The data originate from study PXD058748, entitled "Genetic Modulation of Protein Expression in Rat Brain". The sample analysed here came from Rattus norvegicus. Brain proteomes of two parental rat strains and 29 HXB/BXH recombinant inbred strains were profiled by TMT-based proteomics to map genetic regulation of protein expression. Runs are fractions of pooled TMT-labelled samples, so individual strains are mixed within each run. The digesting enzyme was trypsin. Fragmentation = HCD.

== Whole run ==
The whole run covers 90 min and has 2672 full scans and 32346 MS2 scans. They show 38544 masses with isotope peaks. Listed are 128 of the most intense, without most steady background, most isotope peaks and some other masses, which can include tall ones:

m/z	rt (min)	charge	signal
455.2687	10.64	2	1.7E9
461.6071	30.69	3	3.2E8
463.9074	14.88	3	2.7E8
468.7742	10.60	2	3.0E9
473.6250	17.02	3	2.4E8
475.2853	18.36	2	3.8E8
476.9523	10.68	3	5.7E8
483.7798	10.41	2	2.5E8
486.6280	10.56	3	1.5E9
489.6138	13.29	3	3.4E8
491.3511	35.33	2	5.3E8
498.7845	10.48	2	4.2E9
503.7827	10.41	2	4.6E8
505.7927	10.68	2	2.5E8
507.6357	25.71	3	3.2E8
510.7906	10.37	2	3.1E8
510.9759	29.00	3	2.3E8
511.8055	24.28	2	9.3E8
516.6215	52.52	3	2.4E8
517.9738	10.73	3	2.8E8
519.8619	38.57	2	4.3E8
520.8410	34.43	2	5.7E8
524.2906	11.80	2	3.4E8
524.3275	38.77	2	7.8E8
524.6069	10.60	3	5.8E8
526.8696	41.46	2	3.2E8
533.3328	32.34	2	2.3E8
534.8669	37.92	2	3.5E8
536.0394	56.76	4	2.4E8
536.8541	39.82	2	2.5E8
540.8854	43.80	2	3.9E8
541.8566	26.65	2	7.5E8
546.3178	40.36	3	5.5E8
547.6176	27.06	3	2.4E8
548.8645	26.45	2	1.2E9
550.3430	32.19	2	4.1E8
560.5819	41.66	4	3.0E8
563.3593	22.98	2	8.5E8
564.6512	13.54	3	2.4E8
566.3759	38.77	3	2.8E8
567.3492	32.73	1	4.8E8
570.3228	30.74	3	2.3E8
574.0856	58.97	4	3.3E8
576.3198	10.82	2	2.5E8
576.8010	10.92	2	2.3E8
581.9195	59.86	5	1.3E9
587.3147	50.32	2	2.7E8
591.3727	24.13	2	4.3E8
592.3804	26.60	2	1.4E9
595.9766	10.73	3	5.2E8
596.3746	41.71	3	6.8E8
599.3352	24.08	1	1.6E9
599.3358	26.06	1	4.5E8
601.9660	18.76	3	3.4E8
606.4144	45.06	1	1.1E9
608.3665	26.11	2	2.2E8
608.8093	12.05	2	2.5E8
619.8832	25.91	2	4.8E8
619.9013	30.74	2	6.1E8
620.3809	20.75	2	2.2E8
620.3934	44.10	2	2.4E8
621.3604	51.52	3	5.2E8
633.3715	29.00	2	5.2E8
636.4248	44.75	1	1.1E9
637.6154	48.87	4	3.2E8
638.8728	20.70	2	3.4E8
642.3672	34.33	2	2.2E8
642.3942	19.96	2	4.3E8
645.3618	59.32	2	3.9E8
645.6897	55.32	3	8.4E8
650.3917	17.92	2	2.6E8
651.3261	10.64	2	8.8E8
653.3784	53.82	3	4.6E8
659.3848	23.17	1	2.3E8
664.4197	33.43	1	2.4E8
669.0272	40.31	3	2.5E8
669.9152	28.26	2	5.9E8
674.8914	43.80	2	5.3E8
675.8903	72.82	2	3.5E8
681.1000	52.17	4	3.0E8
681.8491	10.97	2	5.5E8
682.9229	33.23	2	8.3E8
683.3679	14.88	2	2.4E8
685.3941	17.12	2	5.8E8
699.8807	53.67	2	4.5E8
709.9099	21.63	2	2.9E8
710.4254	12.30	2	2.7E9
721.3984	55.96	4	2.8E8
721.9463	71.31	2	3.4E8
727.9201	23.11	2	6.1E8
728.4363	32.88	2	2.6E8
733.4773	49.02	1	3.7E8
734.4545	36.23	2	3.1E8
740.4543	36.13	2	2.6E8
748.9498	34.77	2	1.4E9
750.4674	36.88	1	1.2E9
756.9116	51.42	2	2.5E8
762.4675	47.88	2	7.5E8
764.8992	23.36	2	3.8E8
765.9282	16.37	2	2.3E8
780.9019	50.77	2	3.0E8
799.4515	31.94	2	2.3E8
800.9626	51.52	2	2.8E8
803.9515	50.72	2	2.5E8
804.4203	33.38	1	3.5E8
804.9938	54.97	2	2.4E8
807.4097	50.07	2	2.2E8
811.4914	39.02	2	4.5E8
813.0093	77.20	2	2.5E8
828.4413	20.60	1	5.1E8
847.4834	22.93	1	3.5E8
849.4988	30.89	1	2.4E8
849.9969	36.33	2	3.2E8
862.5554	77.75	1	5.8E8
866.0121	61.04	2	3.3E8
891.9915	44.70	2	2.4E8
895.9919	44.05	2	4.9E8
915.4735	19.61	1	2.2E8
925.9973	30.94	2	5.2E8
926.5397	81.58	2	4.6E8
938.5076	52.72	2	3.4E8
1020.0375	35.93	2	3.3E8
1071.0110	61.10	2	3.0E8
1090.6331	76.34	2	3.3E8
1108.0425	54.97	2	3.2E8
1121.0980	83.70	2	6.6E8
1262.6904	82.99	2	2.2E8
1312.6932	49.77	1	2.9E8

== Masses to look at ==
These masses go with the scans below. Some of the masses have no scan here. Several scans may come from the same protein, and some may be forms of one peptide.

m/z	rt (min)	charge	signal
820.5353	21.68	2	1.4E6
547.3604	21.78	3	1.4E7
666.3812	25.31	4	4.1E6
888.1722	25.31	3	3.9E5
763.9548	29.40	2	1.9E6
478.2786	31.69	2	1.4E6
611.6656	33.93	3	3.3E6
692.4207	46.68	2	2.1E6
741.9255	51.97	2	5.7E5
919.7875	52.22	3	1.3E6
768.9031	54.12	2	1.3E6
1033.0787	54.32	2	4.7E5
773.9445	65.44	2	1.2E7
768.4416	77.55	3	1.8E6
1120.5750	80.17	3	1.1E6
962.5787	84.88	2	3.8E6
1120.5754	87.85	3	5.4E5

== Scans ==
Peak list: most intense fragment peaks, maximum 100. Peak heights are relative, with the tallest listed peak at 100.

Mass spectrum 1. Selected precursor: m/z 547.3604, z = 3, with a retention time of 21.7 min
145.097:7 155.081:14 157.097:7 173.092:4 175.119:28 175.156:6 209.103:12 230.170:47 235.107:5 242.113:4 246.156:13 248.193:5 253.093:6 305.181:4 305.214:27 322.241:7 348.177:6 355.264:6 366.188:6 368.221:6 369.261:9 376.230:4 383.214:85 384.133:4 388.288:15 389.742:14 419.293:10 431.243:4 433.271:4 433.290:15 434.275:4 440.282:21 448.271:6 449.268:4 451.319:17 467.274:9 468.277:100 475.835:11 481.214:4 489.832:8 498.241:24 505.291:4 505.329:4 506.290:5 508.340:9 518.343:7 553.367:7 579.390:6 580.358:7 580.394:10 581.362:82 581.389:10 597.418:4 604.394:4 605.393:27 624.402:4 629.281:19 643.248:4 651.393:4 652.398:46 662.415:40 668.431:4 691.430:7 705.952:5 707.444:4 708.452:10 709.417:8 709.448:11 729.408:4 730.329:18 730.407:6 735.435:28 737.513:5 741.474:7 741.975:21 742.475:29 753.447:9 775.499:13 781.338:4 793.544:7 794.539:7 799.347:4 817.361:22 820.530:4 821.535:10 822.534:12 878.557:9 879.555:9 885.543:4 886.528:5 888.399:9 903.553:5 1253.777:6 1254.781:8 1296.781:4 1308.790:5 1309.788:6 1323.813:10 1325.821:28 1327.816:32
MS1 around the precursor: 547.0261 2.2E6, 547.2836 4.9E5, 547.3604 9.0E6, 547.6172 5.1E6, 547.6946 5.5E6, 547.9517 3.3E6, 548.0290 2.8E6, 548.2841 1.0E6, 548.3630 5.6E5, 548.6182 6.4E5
Candidates: {"[+304.2071]-K[+304.2071]QLGPGK[+304.2071]": 0.90}
Annotated peaks:
ion	m/z
y_1+	451.319
y_2+	508.340
y_3+	605.393
y_4+	662.415
y_5+	775.499
y_6+	903.553
b_1+	737.513
b_1++	369.261
b_2++	433.290
b_3++	489.832
b_4++	518.343
y_6-NH3+	886.528
whole tag	305.214
Looks chimeric with: [+304.2071]-YLATASTMDHAR (3+, m/z 547.62): y_1+ 175.119, y_2+ 246.156, y_3+ 383.214, y_4+ 498.241, b_2+ 581.362, y_5+ 629.281, b_3+ 652.398, y_6+ 730.329, b_4+ 753.447, y_7+ 817.361, y_8+ 888.399

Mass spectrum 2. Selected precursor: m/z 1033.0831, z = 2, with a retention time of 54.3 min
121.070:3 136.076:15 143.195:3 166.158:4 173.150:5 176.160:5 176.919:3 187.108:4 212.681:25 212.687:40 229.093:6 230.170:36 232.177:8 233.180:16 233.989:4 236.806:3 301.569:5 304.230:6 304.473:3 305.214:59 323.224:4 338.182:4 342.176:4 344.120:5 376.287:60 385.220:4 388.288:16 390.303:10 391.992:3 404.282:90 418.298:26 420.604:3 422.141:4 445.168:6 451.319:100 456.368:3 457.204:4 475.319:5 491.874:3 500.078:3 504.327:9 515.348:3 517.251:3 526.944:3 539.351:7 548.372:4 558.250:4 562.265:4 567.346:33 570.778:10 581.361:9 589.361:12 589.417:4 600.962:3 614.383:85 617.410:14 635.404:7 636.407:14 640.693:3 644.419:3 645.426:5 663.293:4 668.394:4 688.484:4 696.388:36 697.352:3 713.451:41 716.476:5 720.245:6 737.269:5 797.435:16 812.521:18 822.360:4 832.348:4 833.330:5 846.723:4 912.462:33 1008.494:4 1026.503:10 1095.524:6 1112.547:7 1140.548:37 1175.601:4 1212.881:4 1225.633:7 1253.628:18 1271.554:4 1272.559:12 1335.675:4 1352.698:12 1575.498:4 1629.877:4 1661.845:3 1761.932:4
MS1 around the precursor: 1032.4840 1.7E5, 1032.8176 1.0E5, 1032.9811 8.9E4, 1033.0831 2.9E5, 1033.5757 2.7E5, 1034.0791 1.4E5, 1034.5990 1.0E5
Candidates: {"[+304.2071]-VYETDNNIVVYK[+304.2071]": 0.90}
Annotated peaks:
ion	m/z
y_1+	451.319
y_2+	614.383
y_3+	713.451
y_4+	812.521
b_1+	404.282
b_2+	567.346
b_3+	696.388
b_4+	797.435
b_5+	912.462
b_6+	1026.503
b_7+	1140.548
b_8+	1253.628
b_9+	1352.698
b_6-H2O+	1008.494
b_9-NH3+	1335.675
a_1+	376.287
a_2+	539.351
a_3+	668.394
a_7+	1112.547
a_8+	1225.633
internal-NN	229.093
internal-NNI	342.176
internal-DNN	344.120
internal-TDNN	445.168
internal-DNNI	457.204
Y immonium	136.076
whole tag	305.214

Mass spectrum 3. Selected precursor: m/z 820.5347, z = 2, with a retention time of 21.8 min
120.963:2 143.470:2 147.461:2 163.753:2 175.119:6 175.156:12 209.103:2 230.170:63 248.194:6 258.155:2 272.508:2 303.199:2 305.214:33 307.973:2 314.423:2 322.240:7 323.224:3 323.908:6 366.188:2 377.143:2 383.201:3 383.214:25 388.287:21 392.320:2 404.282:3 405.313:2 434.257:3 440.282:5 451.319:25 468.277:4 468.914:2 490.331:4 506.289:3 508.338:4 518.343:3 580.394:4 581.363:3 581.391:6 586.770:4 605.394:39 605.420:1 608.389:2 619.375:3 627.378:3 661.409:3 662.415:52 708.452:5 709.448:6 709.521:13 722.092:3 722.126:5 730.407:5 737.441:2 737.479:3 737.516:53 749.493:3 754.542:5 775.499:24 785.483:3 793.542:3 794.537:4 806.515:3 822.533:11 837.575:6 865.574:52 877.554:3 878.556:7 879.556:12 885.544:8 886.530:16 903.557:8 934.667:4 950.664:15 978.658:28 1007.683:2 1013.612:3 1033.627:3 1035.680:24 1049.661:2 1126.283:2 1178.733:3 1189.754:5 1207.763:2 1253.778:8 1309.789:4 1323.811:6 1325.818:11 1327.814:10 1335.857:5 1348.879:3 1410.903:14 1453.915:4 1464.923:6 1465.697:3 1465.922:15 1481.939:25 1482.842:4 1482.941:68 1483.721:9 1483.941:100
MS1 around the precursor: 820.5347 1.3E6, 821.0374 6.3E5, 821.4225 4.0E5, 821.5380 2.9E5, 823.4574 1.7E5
Same neutral mass as scan 1, in a different charge state and at about the same time. Recurring here: that scan's b_1+, b_4++, y_1+, y_2+, y_3+, y_4+, y_5+ and y_6+.
Candidates: {"[+304.2071]-K[+304.2071]QLGPGK[+304.2071]": 0.99}
Annotated peaks:
ion	m/z
y_1+	451.319
y_2+	508.338
y_3+	605.394
y_4+	662.415
y_5+	775.499
y_6+	903.557
b_1+	737.516
b_2+	865.574
b_3+	978.658
b_4+	1035.680
b_4++	518.343
b_6+	1189.754
y_2-H2O+	490.331
y_6-NH3+	886.530
a_1+	709.521
a_2+	837.575
a_3+	950.664
a_4+	1007.683
whole tag	305.214

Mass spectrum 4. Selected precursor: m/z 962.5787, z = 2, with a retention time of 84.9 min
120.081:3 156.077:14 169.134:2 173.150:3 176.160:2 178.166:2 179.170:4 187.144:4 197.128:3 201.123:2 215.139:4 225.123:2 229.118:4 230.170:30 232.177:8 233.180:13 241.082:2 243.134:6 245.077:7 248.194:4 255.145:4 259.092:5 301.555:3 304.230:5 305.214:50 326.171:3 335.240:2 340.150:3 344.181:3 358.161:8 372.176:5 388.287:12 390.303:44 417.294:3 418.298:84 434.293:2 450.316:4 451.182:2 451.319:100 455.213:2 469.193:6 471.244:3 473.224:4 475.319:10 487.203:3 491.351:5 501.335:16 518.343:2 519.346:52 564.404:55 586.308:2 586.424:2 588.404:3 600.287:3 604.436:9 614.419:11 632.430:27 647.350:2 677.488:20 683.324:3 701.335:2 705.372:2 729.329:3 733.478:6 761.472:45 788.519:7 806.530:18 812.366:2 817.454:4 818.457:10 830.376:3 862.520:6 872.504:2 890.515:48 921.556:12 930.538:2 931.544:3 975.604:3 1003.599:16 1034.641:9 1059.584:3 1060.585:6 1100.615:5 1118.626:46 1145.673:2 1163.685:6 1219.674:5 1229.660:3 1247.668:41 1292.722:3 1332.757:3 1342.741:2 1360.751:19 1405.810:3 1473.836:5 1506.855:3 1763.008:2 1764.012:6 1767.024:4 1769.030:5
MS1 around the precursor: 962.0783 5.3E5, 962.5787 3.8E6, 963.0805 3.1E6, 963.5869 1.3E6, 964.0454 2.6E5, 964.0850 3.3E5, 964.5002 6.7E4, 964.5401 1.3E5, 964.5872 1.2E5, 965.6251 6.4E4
Candidates: {"[+304.2071]-LTLEELDEIIK[+304.2071]": 0.99}
Annotated peaks:
ion	m/z
y_1+	451.319
y_2+	564.404
y_3+	677.488
y_4+	806.530
y_5+	921.556
y_6+	1034.641
y_7+	1163.685
y_8+	1292.722
y_9+	1405.810
y_10+	1506.855
b_1+	418.298
b_2+	519.346
b_3+	632.430
b_4+	761.472
b_5+	890.515
b_6+	1003.599
b_7+	1118.626
b_8+	1247.668
b_9+	1360.751
b_10+	1473.836
y_1-NH3+	434.293
y_4-H2O+	788.519
y_7-H2O+	1145.673
b_2-H2O+	501.335
b_3-H2O+	614.419
b_5-H2O+	872.504
b_7-H2O+	1100.615
b_8-H2O+	1229.660
b_9-H2O+	1342.741
a_1+	390.303
a_2+	491.351
a_3+	604.436
a_4+	733.478
a_5+	862.520
a_6+	975.604
a_8+	1219.674
a_9+	1332.757
internal-TL-CO	187.144
internal-TL-H2O	197.128
internal-LD-CO	201.123
internal-TL	215.139
internal-LE-H2O	225.123
internal-LD	229.118
internal-EE-H2O	241.082
internal-LE	243.134
internal-DE	245.077
internal-EE	259.092
internal-TLE-H2O	326.171
internal-ELD-H2O	340.150
internal-TLE	344.181
internal-ELD	358.161
internal-LEE	372.176
internal-LDEI	471.244
internal-TLEE	473.224
internal-EELD	487.203
whole tag	305.214

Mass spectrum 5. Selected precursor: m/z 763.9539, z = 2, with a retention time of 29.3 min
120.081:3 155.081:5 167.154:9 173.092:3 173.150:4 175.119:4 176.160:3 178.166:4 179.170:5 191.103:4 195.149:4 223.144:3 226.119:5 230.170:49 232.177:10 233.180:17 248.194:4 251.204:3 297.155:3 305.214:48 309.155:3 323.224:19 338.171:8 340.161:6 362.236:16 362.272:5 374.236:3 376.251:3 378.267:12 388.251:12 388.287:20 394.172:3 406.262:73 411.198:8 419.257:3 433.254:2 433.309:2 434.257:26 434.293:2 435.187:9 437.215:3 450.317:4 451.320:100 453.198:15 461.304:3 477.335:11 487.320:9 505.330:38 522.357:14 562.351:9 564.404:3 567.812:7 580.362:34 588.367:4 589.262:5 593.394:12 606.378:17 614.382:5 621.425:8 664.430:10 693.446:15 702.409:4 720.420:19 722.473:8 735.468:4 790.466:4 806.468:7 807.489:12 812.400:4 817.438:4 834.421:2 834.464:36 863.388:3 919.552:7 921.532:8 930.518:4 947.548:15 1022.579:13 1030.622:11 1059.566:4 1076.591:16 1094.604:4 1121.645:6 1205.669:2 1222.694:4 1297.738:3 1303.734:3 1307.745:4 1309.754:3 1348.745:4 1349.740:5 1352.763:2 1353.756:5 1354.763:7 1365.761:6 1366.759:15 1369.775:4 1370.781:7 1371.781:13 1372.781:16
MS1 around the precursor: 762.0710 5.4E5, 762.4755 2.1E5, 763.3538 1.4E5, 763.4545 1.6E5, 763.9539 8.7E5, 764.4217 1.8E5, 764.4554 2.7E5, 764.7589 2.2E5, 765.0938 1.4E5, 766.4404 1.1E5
Candidates: {"[+304.2071]-TVTNNLEK[+304.2071]": 0.99}
Annotated peaks:
ion	m/z
y_1+	451.320
y_2+	580.362
y_3+	693.446
y_4+	807.489
y_5+	921.532
y_6+	1022.579
y_7+	1121.645
b_1+	406.262
b_2+	505.330
b_3+	606.378
b_4+	720.420
b_5+	834.464
b_6+	947.548
b_7+	1076.591
y_1-H2O+	433.309
y_1-NH3+	434.293
y_2-H2O+	562.351
y_4-NH3+	790.466
b_2-H2O+	487.320
b_3-H2O+	588.367
b_4-H2O+	702.409
b_5-NH3+	817.438
b_6-NH3+	930.518
b_7-NH3+	1059.566
a_1+	378.267
a_2+	477.335
a_5+	806.468
a_6+	919.552
whole tag	305.214

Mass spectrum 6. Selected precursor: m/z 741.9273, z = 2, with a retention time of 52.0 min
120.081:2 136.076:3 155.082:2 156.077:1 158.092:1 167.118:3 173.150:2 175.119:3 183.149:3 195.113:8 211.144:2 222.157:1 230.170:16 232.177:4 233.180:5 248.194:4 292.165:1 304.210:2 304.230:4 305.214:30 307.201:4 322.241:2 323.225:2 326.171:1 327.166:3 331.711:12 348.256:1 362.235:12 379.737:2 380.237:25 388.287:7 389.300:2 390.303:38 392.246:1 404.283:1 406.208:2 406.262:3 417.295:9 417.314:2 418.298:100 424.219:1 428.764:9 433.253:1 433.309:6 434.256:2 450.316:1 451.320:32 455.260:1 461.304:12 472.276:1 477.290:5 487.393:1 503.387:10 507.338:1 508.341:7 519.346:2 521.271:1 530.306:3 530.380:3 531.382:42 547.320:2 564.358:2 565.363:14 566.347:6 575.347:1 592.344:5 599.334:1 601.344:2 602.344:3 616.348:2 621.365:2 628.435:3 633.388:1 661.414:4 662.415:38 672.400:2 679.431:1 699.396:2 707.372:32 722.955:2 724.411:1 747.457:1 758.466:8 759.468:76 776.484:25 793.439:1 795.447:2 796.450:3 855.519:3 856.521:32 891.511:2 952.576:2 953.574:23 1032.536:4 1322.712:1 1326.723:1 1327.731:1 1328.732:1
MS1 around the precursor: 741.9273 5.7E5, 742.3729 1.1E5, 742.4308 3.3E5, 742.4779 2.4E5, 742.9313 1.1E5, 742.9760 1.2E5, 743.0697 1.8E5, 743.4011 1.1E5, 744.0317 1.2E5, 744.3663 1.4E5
Candidates: {"[+304.2071]-GVMDPLDK[+304.2071]": 0.99}
Annotated peaks:
ion	m/z
y_1+	451.320
y_2+	566.347
y_3+	679.431
y_4+	776.484
y_5+	891.511
b_1+	362.235
b_2+	461.304
b_3+	592.344
b_4+	707.372
b_7+	1032.536
y_3-H2O+	661.414
y_4-H2O+	758.466
y_4-H2O++	379.737
a_2+	433.309
internal-DPL	326.171
whole tag	305.214

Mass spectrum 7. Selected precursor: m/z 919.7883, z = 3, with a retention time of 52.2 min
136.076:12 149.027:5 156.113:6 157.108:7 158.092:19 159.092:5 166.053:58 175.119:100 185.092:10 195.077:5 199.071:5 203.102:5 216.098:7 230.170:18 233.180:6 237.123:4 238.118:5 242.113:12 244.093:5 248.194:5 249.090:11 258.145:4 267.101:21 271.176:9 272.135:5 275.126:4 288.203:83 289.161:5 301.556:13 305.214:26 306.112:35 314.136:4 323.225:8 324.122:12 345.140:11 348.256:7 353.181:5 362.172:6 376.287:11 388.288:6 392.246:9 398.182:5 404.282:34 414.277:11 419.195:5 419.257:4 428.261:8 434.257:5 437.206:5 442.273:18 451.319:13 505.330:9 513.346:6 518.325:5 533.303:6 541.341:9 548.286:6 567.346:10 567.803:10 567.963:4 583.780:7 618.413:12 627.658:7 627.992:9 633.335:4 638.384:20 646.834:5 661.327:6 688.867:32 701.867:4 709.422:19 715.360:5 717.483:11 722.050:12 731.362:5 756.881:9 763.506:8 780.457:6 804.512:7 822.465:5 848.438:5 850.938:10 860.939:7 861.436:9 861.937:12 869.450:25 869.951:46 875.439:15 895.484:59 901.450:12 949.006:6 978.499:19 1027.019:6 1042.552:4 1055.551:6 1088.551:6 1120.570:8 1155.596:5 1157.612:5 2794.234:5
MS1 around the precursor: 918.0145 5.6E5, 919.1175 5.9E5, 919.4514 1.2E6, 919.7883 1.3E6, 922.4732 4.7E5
Candidates: {"[+304.2071]-VYAAADPYHHTIGPTATYSIGTM[+15.9949]": 0.99}
Annotated peaks:
ion	m/z
y_1+	166.053
y_2+	267.101
y_3+	324.122
y_4+	437.206
b_1+	404.282
b_2+	567.346
b_3+	638.384
b_4+	709.422
b_5+	780.457
b_6+	895.484
b_8+	1155.596
b_9++	646.834
b_10++	715.360
b_13++	850.938
y_2-CH4SO+	203.102
y_2-H2O+	249.090
y_3-H2O+	306.112
y_4-H2O+	419.195
b_11-H2O++	756.881
b_17-H2O++	1027.019
a_1+	376.287
internal-SIG	258.145
internal-PYH	398.182
Y immonium	136.076
whole tag	305.214

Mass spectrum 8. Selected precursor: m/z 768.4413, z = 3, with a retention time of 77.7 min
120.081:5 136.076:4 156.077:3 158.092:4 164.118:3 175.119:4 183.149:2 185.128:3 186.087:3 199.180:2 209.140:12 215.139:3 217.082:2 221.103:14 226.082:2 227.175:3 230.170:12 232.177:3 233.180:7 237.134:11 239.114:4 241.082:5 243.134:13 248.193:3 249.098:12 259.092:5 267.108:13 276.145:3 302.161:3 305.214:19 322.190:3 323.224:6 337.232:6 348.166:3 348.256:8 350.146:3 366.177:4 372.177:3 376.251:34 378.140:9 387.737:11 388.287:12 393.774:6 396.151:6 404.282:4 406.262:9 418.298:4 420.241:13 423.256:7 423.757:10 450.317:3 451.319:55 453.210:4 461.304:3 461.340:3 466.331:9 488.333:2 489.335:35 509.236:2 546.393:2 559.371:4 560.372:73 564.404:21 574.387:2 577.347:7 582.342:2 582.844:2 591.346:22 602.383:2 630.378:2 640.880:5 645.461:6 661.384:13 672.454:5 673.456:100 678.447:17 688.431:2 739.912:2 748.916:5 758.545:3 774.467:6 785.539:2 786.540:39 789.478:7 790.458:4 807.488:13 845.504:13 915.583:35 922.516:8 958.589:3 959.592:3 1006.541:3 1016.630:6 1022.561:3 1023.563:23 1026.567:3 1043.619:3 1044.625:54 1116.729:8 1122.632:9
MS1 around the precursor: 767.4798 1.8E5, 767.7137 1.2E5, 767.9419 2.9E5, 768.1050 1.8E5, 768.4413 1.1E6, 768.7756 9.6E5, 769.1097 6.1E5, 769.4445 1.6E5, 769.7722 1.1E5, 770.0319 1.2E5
Candidates: {"[+304.2071]-ALALLEEHVTDENLK[+304.2071]": 0.99}
Annotated peaks:
ion	m/z
y_1+	451.319
y_2+	564.404
y_3+	678.447
y_4+	807.488
y_5+	922.516
y_6+	1023.563
y_7+	1122.632
b_1+	376.251
b_2+	489.335
b_3+	560.372
b_4+	673.456
b_5+	786.540
b_6+	915.583
b_7+	1044.625
b_8++	591.346
b_9++	640.880
b_11++	748.916
y_2-H2O+	546.393
y_4-H2O+	789.478
y_4-NH3+	790.458
y_6-NH3+	1006.541
b_8-H2O++	582.342
b_11-H2O++	739.912
a_1+	348.256
a_2+	461.340
a_4+	645.461
a_5+	758.545
a_7+	1016.630
internal-LA	185.128
internal-LL-CO	199.180
internal-HV-CO	209.140
internal-LE-CO	215.139
internal-TD	217.082
internal-LL	227.175
internal-HV	237.134
internal-EH-CO	239.114
internal-EE-H2O	241.082
internal-LE	243.134
internal-EH-H2O	249.098
internal-EE	259.092
internal-EH	267.108
internal-EHV-H2O	348.166
internal-EHV	366.177
internal-LEE	372.177
internal-EEH-H2O	378.140
internal-EEH	396.151
internal-HVTD	453.210
internal-LEEH	509.236
whole tag	305.214
b_8-H2O++ isotope	582.844

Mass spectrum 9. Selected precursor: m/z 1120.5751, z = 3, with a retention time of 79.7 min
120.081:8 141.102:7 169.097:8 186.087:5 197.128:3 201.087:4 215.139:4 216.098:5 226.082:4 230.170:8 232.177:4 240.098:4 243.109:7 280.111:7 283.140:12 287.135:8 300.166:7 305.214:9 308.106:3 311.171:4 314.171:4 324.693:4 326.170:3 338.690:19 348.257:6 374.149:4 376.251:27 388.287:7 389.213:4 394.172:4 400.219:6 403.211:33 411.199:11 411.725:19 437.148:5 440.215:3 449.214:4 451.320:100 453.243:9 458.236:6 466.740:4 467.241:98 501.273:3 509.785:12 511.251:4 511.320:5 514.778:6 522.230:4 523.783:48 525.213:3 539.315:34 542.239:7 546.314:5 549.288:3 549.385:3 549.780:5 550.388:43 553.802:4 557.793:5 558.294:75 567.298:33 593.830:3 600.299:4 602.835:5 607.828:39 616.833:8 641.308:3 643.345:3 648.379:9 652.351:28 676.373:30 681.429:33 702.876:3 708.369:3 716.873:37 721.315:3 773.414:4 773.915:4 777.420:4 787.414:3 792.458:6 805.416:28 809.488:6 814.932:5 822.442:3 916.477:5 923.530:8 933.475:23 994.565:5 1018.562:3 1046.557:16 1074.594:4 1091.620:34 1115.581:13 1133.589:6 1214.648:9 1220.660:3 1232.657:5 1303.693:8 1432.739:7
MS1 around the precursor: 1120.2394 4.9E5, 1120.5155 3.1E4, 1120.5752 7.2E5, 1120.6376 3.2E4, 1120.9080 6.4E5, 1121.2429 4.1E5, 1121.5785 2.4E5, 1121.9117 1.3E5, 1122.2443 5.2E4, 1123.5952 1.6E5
Candidates: {"[+304.2071]-AYHEQLSVAEITNAC[+57.0215]FEPANQMVK[+304.2071] selected as M+1": 0.90}
Annotated peaks:
ion	m/z
y_1+	451.320
y_2+	550.388
y_3+	681.429
y_4+	809.488
y_5+	923.530
y_6+	994.565
y_7+	1091.620
y_7++	546.314
y_8+	1220.660
b_1+	376.251
b_2+	539.315
b_3+	676.373
b_3++	338.690
b_4+	805.416
b_4++	403.211
b_5+	933.475
b_5++	467.241
b_6+	1046.557
b_6++	523.783
b_7+	1133.589
b_7++	567.298
b_8+	1232.657
b_8++	616.833
b_9+	1303.693
b_9++	652.351
b_10+	1432.739
b_10++	716.873
b_11++	773.414
b_14++	916.477
y_4-NH3+	792.458
y_7-NH3+	1074.594
b_5-H2O++	458.236
b_6-H2O++	514.778
b_7-H2O+	1115.581
b_7-H2O++	558.294
b_8-H2O+	1214.648
b_8-H2O++	607.828
b_9-H2O++	643.345
b_12-H2O++	814.932
a_1+	348.257
a_2+	511.320
a_3+	648.379
a_4+	777.420
a_6+	1018.562
internal-PA-CO	141.102
internal-PA	169.097
internal-NA	186.087
internal-IT-H2O	197.128
internal-AE	201.087
internal-IT	215.139
internal-TN	216.098
internal-NQ	243.109
internal-C[+57.0215]F-CO	280.111
internal-PAN	283.140
internal-TNA	287.135
internal-C[+57.0215]F	308.106
internal-AEI	314.171
internal-NQM	374.149
internal-ITNA	400.219
internal-PANQ	411.199
internal-C[+57.0215]FE	437.148
internal-PANQM	542.239
internal-PANQMV	641.308
F immonium	120.081
whole tag	305.214
b_11++ isotope	773.915

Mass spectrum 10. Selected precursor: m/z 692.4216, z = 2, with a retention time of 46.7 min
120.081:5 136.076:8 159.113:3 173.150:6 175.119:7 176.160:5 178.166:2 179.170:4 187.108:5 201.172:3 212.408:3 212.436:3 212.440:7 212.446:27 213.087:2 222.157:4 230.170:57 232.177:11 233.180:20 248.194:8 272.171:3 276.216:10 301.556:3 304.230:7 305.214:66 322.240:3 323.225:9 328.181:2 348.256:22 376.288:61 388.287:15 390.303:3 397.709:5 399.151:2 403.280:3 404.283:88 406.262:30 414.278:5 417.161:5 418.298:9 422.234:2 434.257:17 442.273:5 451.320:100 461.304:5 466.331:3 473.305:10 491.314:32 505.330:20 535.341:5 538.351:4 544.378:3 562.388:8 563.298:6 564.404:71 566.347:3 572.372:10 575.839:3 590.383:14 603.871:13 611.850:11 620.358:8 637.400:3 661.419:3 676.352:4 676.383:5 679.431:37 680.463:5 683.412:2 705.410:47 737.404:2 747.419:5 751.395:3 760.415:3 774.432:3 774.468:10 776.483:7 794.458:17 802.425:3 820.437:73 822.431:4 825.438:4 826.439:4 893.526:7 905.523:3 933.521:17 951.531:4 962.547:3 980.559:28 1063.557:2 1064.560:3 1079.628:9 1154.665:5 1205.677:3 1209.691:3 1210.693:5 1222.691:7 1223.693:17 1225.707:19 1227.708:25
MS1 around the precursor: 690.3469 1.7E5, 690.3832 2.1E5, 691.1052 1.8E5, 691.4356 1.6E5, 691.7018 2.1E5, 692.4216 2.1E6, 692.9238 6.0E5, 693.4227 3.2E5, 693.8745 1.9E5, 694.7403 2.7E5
Candidates: {"[+304.2071]-VSVDDLK[+304.2071]": 0.90}
Annotated peaks:
ion	m/z
y_1+	451.320
y_2+	564.404
y_3+	679.431
y_4+	794.458
y_5+	893.526
y_6+	980.559
b_1+	404.283
b_2+	491.314
b_3+	590.383
b_4+	705.410
b_5+	820.437
b_6+	933.521
y_3-H2O+	661.419
y_6-H2O+	962.547
b_2-H2O+	473.305
b_3-H2O+	572.372
b_5-H2O+	802.425
a_1+	376.288
a_3+	562.388
a_6+	905.523
precursor-H2O++	683.412
internal-SV-CO	159.113
internal-SV	187.108
internal-SVDD	417.161
whole tag	305.214

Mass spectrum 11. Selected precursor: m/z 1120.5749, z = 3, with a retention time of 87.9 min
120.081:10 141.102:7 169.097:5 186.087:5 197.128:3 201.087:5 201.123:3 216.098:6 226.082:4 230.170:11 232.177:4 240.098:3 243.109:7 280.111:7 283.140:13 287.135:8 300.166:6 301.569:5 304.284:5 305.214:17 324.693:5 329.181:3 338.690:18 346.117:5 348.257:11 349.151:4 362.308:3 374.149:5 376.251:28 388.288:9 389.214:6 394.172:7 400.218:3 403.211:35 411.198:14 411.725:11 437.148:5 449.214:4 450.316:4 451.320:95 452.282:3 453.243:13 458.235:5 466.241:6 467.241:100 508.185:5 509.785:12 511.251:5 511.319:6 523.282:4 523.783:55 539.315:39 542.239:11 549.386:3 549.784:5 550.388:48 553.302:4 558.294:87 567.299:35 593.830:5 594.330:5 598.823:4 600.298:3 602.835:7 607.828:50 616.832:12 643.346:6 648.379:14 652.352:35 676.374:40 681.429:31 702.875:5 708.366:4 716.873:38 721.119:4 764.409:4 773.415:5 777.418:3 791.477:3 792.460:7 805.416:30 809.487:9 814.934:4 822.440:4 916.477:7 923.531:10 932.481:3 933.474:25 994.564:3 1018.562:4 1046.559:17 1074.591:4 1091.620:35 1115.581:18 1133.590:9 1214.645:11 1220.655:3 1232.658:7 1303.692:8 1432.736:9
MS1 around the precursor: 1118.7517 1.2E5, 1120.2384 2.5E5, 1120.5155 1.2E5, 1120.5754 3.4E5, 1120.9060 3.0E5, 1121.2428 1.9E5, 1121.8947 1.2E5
Candidates: {"[+304.2071]-AYHEQLSVAEITNAC[+57.0215]FEPANQMVK[+304.2071] selected as M+1": 0.90}
Annotated peaks:
ion	m/z
y_1+	451.320
y_2+	550.388
y_3+	681.429
y_4+	809.487
y_5+	923.531
y_6+	994.564
y_7+	1091.620
y_8+	1220.655
b_1+	376.251
b_2+	539.315
b_3+	676.374
b_3++	338.690
b_4+	805.416
b_4++	403.211
b_5+	933.474
b_5++	467.241
b_6+	1046.559
b_6++	523.783
b_7+	1133.590
b_7++	567.299
b_8+	1232.658
b_8++	616.832
b_9+	1303.692
b_9++	652.352
b_10+	1432.736
b_10++	716.873
b_11++	773.415
b_14++	916.477
y_4-H2O+	791.477
y_4-NH3+	792.460
y_7-NH3+	1074.591
b_5-H2O++	458.235
b_7-H2O+	1115.581
b_7-H2O++	558.294
b_8-H2O+	1214.645
b_8-H2O++	607.828
b_9-H2O++	643.346
b_10-NH3++	708.366
b_11-H2O++	764.409
b_12-H2O++	814.934
a_1+	348.257
a_2+	511.319
a_3+	648.379
a_4+	777.418
a_6+	1018.562
internal-PA-CO	141.102
internal-PA	169.097
internal-NA	186.087
internal-AE	201.087
internal-LS	201.123
internal-TN	216.098
internal-NQ	243.109
internal-PAN	283.140
internal-TNA	287.135
internal-QLS	329.181
internal-NAC[+57.0215]	346.117
internal-NQM	374.149
internal-ITNA	400.218
internal-PANQ	411.198
internal-C[+57.0215]FE	437.148
internal-AC[+57.0215]FE	508.185
internal-PANQM	542.239
F immonium	120.081
whole tag	305.214

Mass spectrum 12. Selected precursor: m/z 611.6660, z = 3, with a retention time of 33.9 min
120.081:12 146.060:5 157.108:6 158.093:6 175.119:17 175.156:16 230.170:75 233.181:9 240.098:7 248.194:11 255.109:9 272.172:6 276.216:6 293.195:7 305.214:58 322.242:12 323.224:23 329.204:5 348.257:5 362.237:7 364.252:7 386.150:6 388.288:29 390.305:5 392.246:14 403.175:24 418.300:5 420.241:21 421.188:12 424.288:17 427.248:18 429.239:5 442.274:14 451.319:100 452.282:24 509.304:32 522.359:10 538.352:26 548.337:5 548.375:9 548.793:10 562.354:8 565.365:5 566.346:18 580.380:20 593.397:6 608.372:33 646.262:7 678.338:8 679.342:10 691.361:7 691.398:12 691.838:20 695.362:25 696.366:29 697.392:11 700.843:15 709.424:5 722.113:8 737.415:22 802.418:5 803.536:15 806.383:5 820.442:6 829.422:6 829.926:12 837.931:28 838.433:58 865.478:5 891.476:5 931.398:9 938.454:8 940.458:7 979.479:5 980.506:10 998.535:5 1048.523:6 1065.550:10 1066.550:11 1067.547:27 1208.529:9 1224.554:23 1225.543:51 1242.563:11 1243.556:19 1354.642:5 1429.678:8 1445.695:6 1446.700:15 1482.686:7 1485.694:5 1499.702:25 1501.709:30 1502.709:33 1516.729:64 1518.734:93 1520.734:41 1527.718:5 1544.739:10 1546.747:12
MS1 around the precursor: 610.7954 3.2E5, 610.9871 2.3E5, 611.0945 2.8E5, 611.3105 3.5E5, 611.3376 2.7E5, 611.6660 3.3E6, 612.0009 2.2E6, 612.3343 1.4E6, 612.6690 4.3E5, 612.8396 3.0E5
Candidates: {"[+304.2071]-FGVEQDRMDK[+304.2071]": 0.99}
Annotated peaks:
ion	m/z
y_1+	451.319
y_2+	566.346
y_3+	697.392
y_4++	427.248
y_6++	548.793
y_9++	691.361
b_1+	452.282
b_2+	509.304
b_3+	608.372
b_4+	737.415
b_5+	865.478
b_6+	980.506
b_9++	691.838
y_2-H2O+	548.337
a_1+	424.288
a_3+	580.380
a_4+	709.424
internal-DRM	403.175
F immonium	120.081
whole tag	305.214

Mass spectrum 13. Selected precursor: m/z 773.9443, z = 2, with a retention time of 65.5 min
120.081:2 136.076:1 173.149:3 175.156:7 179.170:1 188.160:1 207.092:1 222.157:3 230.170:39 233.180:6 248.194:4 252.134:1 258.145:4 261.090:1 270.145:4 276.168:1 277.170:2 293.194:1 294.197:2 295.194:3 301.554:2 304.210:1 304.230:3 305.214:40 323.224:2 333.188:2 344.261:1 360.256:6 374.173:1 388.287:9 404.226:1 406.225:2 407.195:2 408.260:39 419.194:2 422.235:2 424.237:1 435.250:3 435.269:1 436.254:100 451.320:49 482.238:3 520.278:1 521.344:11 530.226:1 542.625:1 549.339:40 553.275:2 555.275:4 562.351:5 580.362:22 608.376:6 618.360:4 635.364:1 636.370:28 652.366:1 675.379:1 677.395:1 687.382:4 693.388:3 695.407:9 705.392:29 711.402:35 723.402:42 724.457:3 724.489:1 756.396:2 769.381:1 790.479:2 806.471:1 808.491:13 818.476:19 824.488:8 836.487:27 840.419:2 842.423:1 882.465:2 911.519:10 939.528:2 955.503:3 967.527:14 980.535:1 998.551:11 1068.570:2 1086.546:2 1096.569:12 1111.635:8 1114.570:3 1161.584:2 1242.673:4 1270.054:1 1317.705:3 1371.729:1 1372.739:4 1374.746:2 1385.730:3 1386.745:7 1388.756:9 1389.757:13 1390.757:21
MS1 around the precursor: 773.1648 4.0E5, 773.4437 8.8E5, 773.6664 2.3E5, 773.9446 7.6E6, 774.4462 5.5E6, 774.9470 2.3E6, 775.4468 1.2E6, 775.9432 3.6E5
Candidates: {"[+304.2071]-MLSSIMEK[+304.2071]": 0.99}
Annotated peaks:
ion	m/z
y_1+	451.320
y_2+	580.362
y_3+	711.402
y_4+	824.488
y_5+	911.519
y_6+	998.551
y_7+	1111.635
b_1+	436.254
b_2+	549.339
b_3+	636.370
b_4+	723.402
b_5+	836.487
b_6+	967.527
b_7+	1096.569
y_2-H2O+	562.351
y_3-H2O+	693.388
y_4-H2O+	806.471
y_6-H2O+	980.535
b_3-H2O+	618.360
b_4-H2O+	705.392
b_5-H2O+	818.476
a_1+	408.260
a_2+	521.344
a_3+	608.376
a_4+	695.407
a_5+	808.491
a_6+	939.528
a_7+	1068.570
internal-ME	261.090
internal-IME	374.173
internal-SSIM	419.194
whole tag	305.214

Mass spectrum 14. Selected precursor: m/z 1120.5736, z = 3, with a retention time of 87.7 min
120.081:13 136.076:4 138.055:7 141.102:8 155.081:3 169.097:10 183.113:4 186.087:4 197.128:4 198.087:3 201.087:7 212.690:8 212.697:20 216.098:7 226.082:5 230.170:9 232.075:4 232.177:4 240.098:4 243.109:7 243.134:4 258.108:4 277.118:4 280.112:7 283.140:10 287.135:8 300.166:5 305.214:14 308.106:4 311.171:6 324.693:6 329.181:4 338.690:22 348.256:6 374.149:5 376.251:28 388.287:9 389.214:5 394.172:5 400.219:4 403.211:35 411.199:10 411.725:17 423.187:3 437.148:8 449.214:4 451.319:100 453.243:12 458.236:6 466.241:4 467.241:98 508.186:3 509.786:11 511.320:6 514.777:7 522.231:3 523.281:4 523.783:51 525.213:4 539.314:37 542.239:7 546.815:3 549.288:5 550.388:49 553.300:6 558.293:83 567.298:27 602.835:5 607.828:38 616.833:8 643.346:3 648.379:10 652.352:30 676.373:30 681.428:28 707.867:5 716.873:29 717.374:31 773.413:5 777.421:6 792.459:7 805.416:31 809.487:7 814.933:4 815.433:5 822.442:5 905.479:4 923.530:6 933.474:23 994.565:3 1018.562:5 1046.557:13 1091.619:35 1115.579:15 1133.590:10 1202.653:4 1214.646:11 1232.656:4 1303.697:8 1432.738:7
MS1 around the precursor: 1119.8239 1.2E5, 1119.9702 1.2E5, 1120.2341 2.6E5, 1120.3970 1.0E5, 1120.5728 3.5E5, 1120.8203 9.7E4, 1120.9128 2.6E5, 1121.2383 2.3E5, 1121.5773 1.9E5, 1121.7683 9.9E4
Candidates: {"[+304.2071]-AYHEQLSVAEITNAC[+57.0215]FEPANQMVK[+304.2071] selected as M+1": 0.90}
Annotated peaks:
ion	m/z
y_1+	451.319
y_2+	550.388
y_3+	681.428
y_4+	809.487
y_5+	923.530
y_6+	994.565
y_7+	1091.619
b_1+	376.251
b_2+	539.314
b_3+	676.373
b_3++	338.690
b_4+	805.416
b_4++	403.211
b_5+	933.474
b_5++	467.241
b_6+	1046.557
b_6++	523.783
b_7+	1133.590
b_7++	567.298
b_8+	1232.656
b_8++	616.833
b_9+	1303.697
b_9++	652.352
b_10+	1432.738
b_10++	716.873
b_11++	773.413
y_4-NH3+	792.459
y_8-H2O+	1202.653
b_5-H2O++	458.236
b_6-H2O++	514.777
b_7-H2O+	1115.579
b_7-H2O++	558.293
b_8-H2O+	1214.646
b_8-H2O++	607.828
b_9-H2O++	643.346
b_10-H2O++	707.867
b_12-H2O++	814.933
b_12-NH3++	815.433
a_1+	348.256
a_2+	511.320
a_3+	648.379
a_4+	777.421
a_5+	905.479
a_6+	1018.562
internal-PA-CO	141.102
internal-PA	169.097
internal-NA	186.087
internal-TN-H2O	198.087
internal-AE	201.087
internal-TN	216.098
internal-AC[+57.0215]	232.075
internal-EQ-H2O	240.098
internal-NQ	243.109
internal-EI	243.134
internal-EQ	258.108
internal-FE	277.118
internal-C[+57.0215]F-CO	280.112
internal-PAN	283.140
internal-TNA	287.135
internal-C[+57.0215]F	308.106
internal-QLS-H2O	311.171
internal-QLS	329.181
internal-NQM	374.149
internal-ITNA	400.219
internal-PANQ	411.199
internal-C[+57.0215]FE	437.148
internal-AC[+57.0215]FE	508.186
internal-PANQM	542.239
F immonium	120.081
Y immonium	136.076
whole tag	305.214
b_10++ isotope	717.374

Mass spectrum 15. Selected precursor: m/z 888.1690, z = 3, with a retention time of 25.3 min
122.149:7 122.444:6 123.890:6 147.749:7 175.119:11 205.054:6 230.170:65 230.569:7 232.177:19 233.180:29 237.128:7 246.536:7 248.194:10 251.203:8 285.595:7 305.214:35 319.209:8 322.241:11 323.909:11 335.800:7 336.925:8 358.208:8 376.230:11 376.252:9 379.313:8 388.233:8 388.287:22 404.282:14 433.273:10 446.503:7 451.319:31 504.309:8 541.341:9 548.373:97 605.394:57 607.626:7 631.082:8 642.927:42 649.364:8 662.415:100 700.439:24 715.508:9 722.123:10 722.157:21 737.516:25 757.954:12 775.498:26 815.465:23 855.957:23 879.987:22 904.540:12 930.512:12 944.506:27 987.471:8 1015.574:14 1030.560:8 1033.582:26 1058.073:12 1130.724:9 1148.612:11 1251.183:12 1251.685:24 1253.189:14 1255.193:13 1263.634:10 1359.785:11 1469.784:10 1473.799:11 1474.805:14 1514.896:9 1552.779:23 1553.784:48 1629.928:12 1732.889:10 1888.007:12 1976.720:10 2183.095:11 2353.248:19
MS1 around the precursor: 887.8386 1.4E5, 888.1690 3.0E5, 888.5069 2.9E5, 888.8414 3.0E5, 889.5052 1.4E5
Candidates: {"[+304.2071]-K[+304.2071]K[+304.2071]DDDDEEIGGPK[+304.2071]": 0.99}
Annotated peaks:
ion	m/z
y_1+	451.319
y_2+	548.373
y_3+	605.394
y_4+	662.415
y_5+	775.498
y_6+	904.540
y_7+	1033.582
y_8+	1148.612
y_9+	1263.634
b_1+	737.516
b_3++	642.927
b_4++	700.439
b_5+	1514.896
b_5++	757.954
b_6+	1629.928
b_6++	815.465
b_7++	879.987
b_8+	1888.007
b_8++	944.506
b_11++	1058.073
y_7-H2O+	1015.574
whole tag	305.214

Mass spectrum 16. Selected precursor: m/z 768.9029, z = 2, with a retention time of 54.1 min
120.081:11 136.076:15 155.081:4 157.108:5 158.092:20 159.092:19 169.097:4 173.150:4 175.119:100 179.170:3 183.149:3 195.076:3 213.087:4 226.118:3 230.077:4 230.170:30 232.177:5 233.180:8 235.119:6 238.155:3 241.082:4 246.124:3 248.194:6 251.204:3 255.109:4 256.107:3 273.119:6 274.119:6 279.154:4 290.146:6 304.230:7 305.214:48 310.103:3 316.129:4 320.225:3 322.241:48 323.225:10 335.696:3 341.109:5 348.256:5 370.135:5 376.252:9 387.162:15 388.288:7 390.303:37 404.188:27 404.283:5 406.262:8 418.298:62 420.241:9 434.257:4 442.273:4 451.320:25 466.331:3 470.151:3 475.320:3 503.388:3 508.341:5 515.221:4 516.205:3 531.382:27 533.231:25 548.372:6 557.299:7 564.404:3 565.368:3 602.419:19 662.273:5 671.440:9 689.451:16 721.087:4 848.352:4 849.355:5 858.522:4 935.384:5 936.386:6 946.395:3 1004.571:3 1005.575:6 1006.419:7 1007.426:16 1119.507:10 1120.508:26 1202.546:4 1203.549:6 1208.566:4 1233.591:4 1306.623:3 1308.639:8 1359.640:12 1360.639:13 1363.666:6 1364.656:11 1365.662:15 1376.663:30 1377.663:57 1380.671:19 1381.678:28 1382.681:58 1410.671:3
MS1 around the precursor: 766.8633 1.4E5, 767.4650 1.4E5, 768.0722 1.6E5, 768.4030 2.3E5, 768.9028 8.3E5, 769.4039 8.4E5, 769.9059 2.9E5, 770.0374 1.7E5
Candidates: {"[+304.2071]-ILASWEENDR": 0.99}
Annotated peaks:
ion	m/z
y_1+	175.119
y_2+	290.146
y_3+	404.188
y_4+	533.231
y_5+	662.273
y_6+	848.352
y_7+	935.384
y_8+	1006.419
y_9+	1119.507
b_1+	418.298
b_2+	531.382
b_3+	602.419
b_4+	689.451
b_6+	1004.571
y_1-H2O+	157.108
y_1-NH3+	158.092
y_2-NH3+	273.119
y_3-NH3+	387.162
y_4-H2O+	515.221
y_4-NH3+	516.205
b_4-H2O+	671.440
a_1+	390.303
a_2+	503.388
W immonium	159.092
whole tag	305.214

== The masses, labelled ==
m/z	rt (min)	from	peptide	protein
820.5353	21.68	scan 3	[+304.2071]-K[+304.2071]QLGPGK[+304.2071]	Slc1a2
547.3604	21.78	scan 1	[+304.2071]-K[+304.2071]QLGPGK[+304.2071]	Slc1a2
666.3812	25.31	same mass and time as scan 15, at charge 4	[+304.2071]-K[+304.2071]K[+304.2071]DDDDEEIGGPK[+304.2071]	Naa15
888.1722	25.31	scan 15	[+304.2071]-K[+304.2071]K[+304.2071]DDDDEEIGGPK[+304.2071]	Naa15
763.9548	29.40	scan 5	[+304.2071]-TVTNNLEK[+304.2071]	Bltp1
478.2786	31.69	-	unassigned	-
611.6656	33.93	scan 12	[+304.2071]-FGVEQDRMDK[+304.2071]	Cttn
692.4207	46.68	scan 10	[+304.2071]-VSVDDLK[+304.2071]	Lama4
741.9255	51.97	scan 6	[+304.2071]-GVMDPLDK[+304.2071]	Bltp1
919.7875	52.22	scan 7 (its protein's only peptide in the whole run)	[+304.2071]-VYAAADPYHHTIGPTATYSIGTM[+15.9949]	Rbfox3 (rests on one peptide)
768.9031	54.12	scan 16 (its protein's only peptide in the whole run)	[+304.2071]-ILASWEENDR	Ppp6r1 (rests on one peptide)
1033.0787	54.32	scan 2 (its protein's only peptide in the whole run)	[+304.2071]-VYETDNNIVVYK[+304.2071]	Pts (rests on one peptide)
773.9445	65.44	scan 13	[+304.2071]-MLSSIMEK[+304.2071]	Ak1
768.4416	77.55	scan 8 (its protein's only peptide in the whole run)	[+304.2071]-ALALLEEHVTDENLK[+304.2071]	Oxld1 (rests on one peptide)
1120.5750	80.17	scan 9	[+304.2071]-AYHEQLSVAEITNAC[+57.0215]FEPANQMVK[+304.2071] selected as M+1	Tuba1a (or a close relative)
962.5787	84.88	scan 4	[+304.2071]-LTLEELDEIIK[+304.2071]	Lama4
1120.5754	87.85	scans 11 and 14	[+304.2071]-AYHEQLSVAEITNAC[+57.0215]FEPANQMVK[+304.2071] selected as M+1	Tuba1a (or a close relative)

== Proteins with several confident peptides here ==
- Scans 4 and 10: 2 peptides of Laminin subunit alpha-4 (Lama4, F1LTF8). These scans cover residues 539-549 and 843-849 of its 1817 residues.
- Scans 5 and 6: 2 peptides of Bridge-like lipid transfer protein family member 1 (Bltp1, F1LVK0). These scans cover residues 4641-4648 and 5008-5015 of its 5042 residues.